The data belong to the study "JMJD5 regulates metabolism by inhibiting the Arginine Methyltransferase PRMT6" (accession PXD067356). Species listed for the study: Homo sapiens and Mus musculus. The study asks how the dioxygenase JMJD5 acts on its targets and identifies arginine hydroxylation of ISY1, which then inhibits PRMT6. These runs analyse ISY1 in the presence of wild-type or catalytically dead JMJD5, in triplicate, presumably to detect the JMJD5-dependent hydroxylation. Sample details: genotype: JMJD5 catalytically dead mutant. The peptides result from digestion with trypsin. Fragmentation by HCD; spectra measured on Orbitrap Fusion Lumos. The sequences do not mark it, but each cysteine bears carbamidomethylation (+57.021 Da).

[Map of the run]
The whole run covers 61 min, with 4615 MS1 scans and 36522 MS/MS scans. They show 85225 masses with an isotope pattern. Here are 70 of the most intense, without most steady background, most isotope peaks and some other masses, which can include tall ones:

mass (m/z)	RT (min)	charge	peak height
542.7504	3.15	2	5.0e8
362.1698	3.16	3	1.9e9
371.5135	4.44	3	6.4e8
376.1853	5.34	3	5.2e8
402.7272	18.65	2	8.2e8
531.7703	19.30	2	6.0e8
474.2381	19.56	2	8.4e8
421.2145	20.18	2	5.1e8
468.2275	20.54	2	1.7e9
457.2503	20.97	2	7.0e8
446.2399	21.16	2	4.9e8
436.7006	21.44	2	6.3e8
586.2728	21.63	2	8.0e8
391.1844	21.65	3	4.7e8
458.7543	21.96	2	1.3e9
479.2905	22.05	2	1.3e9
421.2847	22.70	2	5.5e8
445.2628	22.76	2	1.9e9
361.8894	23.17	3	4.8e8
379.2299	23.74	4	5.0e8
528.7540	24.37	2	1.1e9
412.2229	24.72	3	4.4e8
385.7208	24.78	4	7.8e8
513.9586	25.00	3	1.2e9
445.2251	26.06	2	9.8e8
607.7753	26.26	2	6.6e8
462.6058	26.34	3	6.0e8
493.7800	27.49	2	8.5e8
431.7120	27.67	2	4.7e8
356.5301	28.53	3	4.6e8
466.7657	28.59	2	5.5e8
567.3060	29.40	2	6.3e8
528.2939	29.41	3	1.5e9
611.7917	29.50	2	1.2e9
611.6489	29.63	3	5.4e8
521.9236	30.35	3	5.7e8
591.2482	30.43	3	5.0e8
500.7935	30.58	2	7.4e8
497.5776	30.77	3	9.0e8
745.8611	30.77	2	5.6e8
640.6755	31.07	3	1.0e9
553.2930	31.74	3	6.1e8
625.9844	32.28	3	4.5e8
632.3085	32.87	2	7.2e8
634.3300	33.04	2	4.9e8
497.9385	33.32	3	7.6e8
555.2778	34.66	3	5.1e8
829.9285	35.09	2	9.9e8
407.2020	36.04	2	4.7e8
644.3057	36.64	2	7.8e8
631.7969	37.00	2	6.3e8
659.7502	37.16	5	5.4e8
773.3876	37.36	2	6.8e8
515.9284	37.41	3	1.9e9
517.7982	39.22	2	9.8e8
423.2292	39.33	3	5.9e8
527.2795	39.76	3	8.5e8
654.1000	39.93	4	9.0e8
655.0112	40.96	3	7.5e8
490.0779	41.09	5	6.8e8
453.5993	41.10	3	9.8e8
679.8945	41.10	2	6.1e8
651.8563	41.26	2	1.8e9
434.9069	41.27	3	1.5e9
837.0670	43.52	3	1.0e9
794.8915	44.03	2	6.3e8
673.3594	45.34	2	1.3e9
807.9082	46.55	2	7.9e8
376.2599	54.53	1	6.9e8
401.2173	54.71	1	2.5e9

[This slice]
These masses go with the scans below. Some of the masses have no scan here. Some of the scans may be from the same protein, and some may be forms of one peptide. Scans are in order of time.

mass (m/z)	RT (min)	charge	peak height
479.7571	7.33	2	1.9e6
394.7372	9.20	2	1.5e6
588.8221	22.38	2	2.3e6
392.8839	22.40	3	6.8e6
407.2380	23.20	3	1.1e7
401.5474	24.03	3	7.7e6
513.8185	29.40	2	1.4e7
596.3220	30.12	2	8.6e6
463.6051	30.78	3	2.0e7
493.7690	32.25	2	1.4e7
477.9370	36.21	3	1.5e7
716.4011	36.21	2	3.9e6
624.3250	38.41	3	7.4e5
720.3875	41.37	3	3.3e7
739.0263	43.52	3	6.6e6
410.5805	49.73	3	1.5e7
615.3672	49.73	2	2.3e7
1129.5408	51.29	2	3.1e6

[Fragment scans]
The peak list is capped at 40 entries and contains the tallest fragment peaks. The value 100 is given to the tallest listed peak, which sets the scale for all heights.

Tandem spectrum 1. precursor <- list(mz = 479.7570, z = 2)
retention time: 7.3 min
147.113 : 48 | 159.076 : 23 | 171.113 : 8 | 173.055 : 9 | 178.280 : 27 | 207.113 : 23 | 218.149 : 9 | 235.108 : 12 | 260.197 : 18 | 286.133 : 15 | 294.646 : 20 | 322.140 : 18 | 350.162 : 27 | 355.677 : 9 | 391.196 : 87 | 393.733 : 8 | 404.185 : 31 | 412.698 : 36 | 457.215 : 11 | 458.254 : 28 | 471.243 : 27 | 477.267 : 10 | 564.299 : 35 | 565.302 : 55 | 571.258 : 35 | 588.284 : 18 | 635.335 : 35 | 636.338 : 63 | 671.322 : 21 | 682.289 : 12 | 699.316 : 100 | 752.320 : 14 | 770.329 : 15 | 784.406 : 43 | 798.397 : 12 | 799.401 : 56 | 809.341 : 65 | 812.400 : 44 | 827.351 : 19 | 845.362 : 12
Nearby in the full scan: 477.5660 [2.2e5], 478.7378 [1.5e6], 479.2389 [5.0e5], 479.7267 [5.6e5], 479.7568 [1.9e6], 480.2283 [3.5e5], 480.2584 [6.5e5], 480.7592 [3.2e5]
Proposed peptide: unknown

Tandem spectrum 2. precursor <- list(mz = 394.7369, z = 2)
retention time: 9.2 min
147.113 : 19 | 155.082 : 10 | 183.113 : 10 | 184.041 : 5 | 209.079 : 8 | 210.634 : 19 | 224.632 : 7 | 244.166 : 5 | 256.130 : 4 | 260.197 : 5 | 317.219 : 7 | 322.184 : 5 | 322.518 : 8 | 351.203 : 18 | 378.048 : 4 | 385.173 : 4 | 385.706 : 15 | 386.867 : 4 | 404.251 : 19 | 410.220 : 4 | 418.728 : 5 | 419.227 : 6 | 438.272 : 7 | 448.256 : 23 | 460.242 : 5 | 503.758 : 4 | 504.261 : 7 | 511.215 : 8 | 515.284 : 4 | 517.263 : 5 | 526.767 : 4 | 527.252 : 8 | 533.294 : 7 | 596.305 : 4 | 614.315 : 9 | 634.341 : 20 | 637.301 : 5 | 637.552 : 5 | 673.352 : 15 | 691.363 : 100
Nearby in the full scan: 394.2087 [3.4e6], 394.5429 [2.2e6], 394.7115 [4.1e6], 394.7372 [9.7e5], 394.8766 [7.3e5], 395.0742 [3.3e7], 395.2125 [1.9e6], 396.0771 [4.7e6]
Proposed peptide: no reliable match

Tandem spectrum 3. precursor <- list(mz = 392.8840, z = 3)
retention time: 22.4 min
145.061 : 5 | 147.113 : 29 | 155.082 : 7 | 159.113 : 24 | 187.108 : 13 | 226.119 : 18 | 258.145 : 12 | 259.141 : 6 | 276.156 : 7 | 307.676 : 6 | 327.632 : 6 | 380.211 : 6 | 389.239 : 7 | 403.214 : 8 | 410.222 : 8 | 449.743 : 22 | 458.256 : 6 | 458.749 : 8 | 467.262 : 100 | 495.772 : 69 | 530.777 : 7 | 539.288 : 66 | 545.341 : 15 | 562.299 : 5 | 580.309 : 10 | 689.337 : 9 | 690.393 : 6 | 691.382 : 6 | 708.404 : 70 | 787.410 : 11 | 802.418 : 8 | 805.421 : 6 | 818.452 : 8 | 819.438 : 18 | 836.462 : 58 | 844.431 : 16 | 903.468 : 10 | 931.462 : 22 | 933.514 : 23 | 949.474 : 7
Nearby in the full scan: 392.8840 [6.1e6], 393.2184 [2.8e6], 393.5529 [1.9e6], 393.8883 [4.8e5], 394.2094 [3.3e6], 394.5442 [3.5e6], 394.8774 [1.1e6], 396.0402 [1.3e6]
Proposed peptide: VSGPQYRLEK (prob. 0.99)
Protein: Target of rapamycin complex 2 subunit MAPKAP1 (MAPKAP1, Q9BPZ7)
Explained peaks:
145.061: int. SG
147.113: y1
155.082: int. GP
159.113: a2
187.108: b2
226.119: b3-H2O
258.145: y2-H2O
276.156: y2
389.239: y3
410.222: y6-NH3++
458.256: y7-H2O++
458.749: y7-NH3++
467.262: y7++
495.772: y8++
530.777: y9-NH3++
539.288: y9++
545.341: y4
562.299: int. YRLE
690.393: y5-H2O
691.382: y5-NH3
708.404: y5
787.410: int. PQYRLE
818.452: y6-H2O
819.438: y6-NH3
836.462: y6
933.514: y7

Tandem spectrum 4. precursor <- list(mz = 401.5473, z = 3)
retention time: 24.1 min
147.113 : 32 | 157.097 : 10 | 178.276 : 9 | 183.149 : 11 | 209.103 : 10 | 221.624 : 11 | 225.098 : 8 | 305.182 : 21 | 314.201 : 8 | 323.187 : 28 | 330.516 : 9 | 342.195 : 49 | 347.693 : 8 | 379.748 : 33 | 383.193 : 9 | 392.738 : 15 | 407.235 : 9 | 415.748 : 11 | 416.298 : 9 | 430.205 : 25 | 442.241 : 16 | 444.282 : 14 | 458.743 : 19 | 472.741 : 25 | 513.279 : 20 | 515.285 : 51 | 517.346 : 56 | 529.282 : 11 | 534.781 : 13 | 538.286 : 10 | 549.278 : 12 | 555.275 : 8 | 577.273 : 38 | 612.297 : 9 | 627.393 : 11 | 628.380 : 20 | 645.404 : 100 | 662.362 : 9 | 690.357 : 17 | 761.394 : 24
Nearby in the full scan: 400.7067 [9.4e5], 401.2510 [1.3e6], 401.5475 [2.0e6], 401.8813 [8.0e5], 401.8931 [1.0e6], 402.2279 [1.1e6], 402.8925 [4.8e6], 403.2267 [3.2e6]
Proposed peptide: (+43.01)-TREFLAHSAK (prob. 0.55)
Protein: THO complex subunit 3 (THOC3, Q96J01), if the peptide is right
Explained peaks:
147.113: y1
221.624: y4++
305.182: y3
430.205: b3
442.241: y4
513.279: y5
549.278: a4
577.273: b4
662.362: a5
690.357: b5
761.394: b6

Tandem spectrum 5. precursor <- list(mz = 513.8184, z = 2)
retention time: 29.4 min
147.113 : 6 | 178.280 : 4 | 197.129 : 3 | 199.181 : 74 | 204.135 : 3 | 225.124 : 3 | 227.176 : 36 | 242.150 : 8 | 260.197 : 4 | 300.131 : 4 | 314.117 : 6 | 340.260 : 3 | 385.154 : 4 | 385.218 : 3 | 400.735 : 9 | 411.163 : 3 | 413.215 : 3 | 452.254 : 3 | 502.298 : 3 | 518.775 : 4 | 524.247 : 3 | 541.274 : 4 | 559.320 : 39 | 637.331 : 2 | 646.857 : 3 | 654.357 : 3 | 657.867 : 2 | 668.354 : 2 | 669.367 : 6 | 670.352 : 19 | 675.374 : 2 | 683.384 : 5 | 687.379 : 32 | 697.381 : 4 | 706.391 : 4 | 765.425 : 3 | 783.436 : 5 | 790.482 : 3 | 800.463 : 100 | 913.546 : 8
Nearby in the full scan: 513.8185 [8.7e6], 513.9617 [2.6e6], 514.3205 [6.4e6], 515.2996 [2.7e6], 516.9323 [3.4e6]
Proposed peptide: LILQGNQIK (prob. 0.99)
Protein: Leucine-rich repeats and immunoglobulin-like domains protein 2 (LRIG2, O94898)
Explained peaks:
147.113: y1
199.181: a2
227.176: b2
242.150: int. LQ
260.197: y2
300.131: int. QGN
340.260: b3
400.735: y7++
413.215: int. LQGN
502.298: y4
559.320: y5
670.352: y6-NH3
687.379: y6
783.436: y7-NH3
800.463: y7
913.546: y8

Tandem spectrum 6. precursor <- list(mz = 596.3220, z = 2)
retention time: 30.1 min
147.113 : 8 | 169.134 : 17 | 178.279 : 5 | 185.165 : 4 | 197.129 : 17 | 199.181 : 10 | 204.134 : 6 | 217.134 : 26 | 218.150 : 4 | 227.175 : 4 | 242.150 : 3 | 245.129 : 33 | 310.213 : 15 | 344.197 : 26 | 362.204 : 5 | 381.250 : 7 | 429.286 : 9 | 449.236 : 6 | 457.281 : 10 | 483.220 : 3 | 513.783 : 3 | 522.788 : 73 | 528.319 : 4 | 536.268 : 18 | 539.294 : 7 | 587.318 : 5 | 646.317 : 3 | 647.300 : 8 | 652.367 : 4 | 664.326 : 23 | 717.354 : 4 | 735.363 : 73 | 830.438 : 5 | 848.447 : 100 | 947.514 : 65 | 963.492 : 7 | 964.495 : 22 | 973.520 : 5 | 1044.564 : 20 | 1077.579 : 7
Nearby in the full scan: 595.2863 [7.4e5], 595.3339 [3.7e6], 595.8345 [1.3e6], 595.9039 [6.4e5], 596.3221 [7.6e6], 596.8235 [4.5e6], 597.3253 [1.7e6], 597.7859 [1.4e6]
Proposed peptide: FPVLAQSSGTGK (prob. 0.99)
Protein: mRNA-decapping enzyme 1B (DCP1B, Q8IZD4)
Explained peaks:
147.113: y1
169.134: int. PV-CO
197.129: int. PV
204.134: y2
217.134: a2
245.129: b2
310.213: int. PVL
344.197: b3
362.204: y4
381.250: int. PVLA
429.286: a4
449.236: y5
457.281: b4
513.783: y11-H2O++
522.788: y11++
528.319: b5
536.268: y6
587.318: p-H2O++
646.317: y7-H2O
647.300: y7-NH3
664.326: y7
717.354: y8-H2O
735.363: y8
830.438: b8
848.447: y9
947.514: y10
1044.564: y11

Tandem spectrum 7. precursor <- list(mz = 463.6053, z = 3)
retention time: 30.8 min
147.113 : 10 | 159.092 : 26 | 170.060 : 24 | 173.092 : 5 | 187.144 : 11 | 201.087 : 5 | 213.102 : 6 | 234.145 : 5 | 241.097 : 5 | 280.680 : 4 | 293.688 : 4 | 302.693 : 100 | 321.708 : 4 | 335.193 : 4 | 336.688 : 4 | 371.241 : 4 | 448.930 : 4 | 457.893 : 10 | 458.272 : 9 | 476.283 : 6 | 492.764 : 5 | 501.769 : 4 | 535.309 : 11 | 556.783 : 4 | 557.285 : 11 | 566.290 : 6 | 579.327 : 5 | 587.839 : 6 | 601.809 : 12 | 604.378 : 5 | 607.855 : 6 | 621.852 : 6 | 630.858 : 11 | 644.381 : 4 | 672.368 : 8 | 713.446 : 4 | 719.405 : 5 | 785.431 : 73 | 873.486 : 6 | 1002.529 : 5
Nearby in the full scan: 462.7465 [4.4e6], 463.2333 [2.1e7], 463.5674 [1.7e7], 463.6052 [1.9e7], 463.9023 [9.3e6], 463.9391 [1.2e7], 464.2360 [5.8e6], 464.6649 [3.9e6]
Proposed peptide: TIRIWDVRTTK (prob. 0.99)
Protein: THO complex subunit 3 (THOC3, Q96J01)
Explained peaks:
147.113: y1
159.092: immonium W
187.144: a2
293.688: y5-H2O++
302.693: y5++
371.241: b3
458.272: int. VRTT
557.285: int. WDVR
579.327: y9-NH3++
587.839: y9++
604.378: y5
621.852: b10++
644.381: y10++
719.405: y6
785.431: b6

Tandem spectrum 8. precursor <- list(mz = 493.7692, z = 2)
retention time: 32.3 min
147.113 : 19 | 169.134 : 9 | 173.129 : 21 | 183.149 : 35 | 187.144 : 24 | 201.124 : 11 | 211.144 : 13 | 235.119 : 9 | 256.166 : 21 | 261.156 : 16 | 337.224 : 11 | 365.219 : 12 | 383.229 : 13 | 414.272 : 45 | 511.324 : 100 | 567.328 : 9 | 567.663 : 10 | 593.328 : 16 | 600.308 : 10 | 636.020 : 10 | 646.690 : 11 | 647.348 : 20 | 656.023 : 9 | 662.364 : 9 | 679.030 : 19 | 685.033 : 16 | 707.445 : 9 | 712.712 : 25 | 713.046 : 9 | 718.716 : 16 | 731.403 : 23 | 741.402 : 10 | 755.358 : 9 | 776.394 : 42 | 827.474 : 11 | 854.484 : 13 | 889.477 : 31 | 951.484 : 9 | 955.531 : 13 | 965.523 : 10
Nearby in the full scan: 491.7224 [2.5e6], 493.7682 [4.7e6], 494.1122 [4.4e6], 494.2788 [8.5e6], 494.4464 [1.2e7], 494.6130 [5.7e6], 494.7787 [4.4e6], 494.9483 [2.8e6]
Proposed peptide: PLEKEGWK (prob. 0.55) / PLESWINK (prob. 0.15)
The evidence is split between these peptides.
Explained peaks for the leading candidate:
147.113: y1
183.149: a2
211.144: b2
647.348: y5
776.394: y6
889.477: y7

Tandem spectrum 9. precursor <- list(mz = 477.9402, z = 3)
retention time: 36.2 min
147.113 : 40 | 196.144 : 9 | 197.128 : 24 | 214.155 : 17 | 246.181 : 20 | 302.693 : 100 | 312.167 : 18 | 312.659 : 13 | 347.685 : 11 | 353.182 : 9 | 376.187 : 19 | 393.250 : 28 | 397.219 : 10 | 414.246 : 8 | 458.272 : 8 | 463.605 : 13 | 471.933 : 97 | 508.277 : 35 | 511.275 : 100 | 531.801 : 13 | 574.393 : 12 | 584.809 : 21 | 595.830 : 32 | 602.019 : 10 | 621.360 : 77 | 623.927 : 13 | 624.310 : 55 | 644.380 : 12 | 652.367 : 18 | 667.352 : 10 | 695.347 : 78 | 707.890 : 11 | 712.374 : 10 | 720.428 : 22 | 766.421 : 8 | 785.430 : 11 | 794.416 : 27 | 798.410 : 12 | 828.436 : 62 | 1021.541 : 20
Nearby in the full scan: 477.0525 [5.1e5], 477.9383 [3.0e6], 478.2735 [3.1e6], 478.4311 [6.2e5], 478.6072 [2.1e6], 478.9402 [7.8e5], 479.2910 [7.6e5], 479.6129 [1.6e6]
Proposed peptide: QIQRDAVLDFVK (prob. 0.90)
Protein: DISP complex protein LRCH3 (LRCH3, Q96II8)
Explained peaks:
147.113: y1
197.128: y3++
214.155: a2
246.181: y2
312.167: b5-H2O++
312.659: b5-NH3++
347.685: b6-H2O++
353.182: b3-NH3
376.187: int. LDF
393.250: y3
397.219: b7-H2O++
471.933: p-H2O+++
508.277: y4
511.275: b9-H2O++
531.801: y9++
584.809: b10-H2O++
595.830: y10++
621.360: y5
624.310: b5-NH3
652.367: y11++
695.347: b6-NH3
712.374: b6
720.428: y6
794.416: b7-NH3
1021.541: b9-H2O

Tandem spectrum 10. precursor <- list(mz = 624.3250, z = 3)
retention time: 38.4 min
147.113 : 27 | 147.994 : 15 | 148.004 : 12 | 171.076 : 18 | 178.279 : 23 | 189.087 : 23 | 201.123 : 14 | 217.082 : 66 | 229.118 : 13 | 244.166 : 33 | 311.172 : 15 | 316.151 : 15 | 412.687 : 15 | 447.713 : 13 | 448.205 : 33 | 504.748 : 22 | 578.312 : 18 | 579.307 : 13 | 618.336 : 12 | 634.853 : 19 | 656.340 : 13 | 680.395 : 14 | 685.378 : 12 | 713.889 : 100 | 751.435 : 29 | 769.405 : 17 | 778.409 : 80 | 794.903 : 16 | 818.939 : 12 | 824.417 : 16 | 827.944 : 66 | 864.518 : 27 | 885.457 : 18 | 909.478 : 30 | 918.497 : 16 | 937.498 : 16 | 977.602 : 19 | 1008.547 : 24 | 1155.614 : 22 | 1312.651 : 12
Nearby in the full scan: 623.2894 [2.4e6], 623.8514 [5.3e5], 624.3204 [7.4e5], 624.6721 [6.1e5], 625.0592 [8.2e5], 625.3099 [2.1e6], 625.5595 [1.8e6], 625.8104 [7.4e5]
Proposed peptide: TDVEGTLFVYTRSASPK (prob. 0.99)
Protein: mRNA-decapping enzyme 1B (DCP1B, Q8IZD4)
Explained peaks:
147.113: y1
189.087: a2
201.123: int. VE-CO
217.082: b2
229.118: int. VE
244.166: y2
316.151: b3
578.312: y10++
634.853: y11++
685.378: y12++
713.889: y13++
769.405: y14-H2O++
778.409: y14++
818.939: y15-H2O++
827.944: y15++
885.457: y16++
909.478: y8
1008.547: y9
1155.614: y10

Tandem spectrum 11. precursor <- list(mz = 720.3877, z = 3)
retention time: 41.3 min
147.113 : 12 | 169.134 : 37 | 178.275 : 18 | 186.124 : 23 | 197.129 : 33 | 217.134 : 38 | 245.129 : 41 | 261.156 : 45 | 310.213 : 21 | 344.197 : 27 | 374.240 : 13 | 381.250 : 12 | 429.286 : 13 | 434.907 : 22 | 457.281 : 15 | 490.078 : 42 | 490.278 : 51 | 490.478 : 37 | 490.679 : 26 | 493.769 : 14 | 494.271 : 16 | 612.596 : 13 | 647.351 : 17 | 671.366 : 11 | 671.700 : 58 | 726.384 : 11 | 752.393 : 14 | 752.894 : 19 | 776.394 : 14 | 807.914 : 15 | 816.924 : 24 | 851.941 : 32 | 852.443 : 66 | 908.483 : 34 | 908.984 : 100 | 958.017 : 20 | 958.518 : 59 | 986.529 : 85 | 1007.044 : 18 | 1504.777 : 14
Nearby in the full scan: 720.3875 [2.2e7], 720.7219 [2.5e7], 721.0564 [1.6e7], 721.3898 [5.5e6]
Against scan 6, the neutral mass is about 967.51 Da heavier. The peaks in common include scan 6's b2, b3, b4 and y1.
Proposed peptide: FPVLAQSSGTGKPLESWINK (prob. 0.99)
Protein: mRNA-decapping enzyme 1B (DCP1B, Q8IZD4)
Explained peaks:
147.113: y1
217.134: a2
245.129: b2
261.156: y2
310.213: int. PVL
344.197: b3
374.240: y3
381.250: int. PVLA
429.286: a4
457.281: b4
493.769: y8++
494.271: y8++ isotope
647.351: y5
671.366: y19+++
726.384: b7-NH3
752.393: y14++
752.894: y14++ isotope
776.394: y6
807.914: y15-NH3++
851.941: y16++
908.483: y17++
958.017: y18++
986.529: y8

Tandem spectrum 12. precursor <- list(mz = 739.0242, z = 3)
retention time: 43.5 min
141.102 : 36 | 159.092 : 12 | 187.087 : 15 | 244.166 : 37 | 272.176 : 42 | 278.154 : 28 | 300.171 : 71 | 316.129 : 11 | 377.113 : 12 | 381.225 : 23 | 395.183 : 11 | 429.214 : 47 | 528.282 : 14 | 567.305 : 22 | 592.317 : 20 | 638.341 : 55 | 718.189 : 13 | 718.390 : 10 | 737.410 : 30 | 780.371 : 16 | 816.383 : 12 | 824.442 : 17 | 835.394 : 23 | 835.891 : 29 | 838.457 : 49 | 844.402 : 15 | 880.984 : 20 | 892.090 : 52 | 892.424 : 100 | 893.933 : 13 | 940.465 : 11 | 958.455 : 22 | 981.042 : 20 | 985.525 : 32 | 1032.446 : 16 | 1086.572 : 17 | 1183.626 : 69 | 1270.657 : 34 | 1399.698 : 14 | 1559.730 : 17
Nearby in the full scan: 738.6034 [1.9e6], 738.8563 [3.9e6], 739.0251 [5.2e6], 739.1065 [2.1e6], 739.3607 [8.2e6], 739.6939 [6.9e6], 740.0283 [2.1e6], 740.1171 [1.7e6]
Proposed peptide: LWEVQCESPTFTVAWHPK (prob. 0.99)
Protein: THO complex subunit 3 (THOC3, Q96J01)
Explained peaks:
159.092: immonium W
244.166: y2
272.176: a2
300.171: b2
316.129: int. WE
377.113: int. CES
381.225: y3
395.183: int. AWH
429.214: b3
528.282: b4
567.305: y4
592.317: y10++
638.341: y5
737.410: y6
780.371: y13++
835.394: y14-H2O++
835.891: y14-NH3++
838.457: y7
844.402: y14++
893.933: y15++
958.455: y16++
985.525: y8
1032.446: b8
1086.572: y9
1183.626: y10
1270.657: y11
1399.698: y12
1559.730: y13

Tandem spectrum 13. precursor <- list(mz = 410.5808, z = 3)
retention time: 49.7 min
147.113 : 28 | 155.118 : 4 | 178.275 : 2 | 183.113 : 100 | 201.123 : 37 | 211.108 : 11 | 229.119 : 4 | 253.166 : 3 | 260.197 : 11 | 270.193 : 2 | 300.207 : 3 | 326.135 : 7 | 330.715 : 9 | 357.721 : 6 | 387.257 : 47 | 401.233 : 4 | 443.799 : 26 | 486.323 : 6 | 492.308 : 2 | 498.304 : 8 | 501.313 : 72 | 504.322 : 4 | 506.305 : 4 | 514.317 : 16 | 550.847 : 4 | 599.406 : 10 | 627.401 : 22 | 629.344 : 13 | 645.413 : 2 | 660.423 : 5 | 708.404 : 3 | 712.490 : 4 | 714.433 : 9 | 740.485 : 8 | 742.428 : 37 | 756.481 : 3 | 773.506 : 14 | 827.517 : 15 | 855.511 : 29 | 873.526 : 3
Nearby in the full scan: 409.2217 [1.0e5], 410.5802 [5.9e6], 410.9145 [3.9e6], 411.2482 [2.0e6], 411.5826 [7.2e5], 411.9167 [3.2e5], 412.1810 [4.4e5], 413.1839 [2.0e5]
Proposed peptide: EVDILRMLIK (prob. 0.99)
Protein: mRNA-decapping enzyme 1B (DCP1B, Q8IZD4)
Explained peaks:
147.113: y1
201.123: a2
211.108: b2-H2O
229.119: b2
260.197: y2
270.193: int. LR
326.135: b3-H2O
330.715: y5++
387.257: y6++
401.233: int. LRM
443.799: y7++
492.308: y8-H2O++
498.304: int. DILR
501.313: y8++
504.322: y4
514.317: int. ILRM
550.847: y9++
660.423: y5
708.404: b6-H2O
756.481: y6-NH3
773.506: y6

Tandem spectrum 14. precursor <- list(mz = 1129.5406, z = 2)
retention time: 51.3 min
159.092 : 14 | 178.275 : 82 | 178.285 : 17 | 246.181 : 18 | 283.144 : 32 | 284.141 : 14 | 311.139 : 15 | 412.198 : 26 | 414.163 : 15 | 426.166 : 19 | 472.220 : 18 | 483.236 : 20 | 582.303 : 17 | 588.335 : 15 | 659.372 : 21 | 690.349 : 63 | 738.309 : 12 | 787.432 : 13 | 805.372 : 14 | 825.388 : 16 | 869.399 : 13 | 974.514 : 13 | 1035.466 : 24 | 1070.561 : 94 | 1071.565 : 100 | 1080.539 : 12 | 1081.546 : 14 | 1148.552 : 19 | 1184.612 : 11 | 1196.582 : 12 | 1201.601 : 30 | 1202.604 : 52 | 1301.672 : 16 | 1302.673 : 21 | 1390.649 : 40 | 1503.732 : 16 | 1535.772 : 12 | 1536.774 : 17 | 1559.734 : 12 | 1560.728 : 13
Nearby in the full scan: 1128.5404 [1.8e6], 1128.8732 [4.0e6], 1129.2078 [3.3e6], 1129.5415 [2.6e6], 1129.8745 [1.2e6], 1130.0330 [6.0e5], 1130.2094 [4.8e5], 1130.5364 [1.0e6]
Proposed peptide: none found

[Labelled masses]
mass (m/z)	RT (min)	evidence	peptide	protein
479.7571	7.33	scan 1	not assigned	-
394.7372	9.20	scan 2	not assigned	-
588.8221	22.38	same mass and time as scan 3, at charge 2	VSGPQYRLEK	MAPKAP1
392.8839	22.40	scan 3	VSGPQYRLEK	MAPKAP1
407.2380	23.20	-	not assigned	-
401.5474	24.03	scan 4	(+43.01)-TREFLAHSAK (uncertain)	THOC3, if the peptide is right
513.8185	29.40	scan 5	LILQGNQIK	LRIG2
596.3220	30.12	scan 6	FPVLAQSSGTGK	DCP1B
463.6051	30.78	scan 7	TIRIWDVRTTK	THOC3
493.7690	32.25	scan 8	PLEKEGWK (uncertain)	-
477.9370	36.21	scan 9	QIQRDAVLDFVK	LRCH3
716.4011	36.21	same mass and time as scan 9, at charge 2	QIQRDAVLDFVK	LRCH3
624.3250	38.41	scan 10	TDVEGTLFVYTRSASPK	DCP1B
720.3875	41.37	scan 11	FPVLAQSSGTGKPLESWINK	DCP1B
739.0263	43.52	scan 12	LWEVQCESPTFTVAWHPK	THOC3
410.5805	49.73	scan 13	EVDILRMLIK	DCP1B
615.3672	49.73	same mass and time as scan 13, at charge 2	EVDILRMLIK	DCP1B
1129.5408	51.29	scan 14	not assigned	-

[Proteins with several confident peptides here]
- Scans 6, 10, 11 and 13: 4 peptides of mRNA-decapping enzyme 1B (DCP1B, Q8IZD4). These scans cover residues 53-69, 158-167 and 477-496 of its 617 residues.
- Scans 7 and 12: 2 peptides of THO complex subunit 3 (THOC3, Q96J01). These scans cover residues 123-133 and 301-318 of its 351 residues. Scan 4 may belong here too.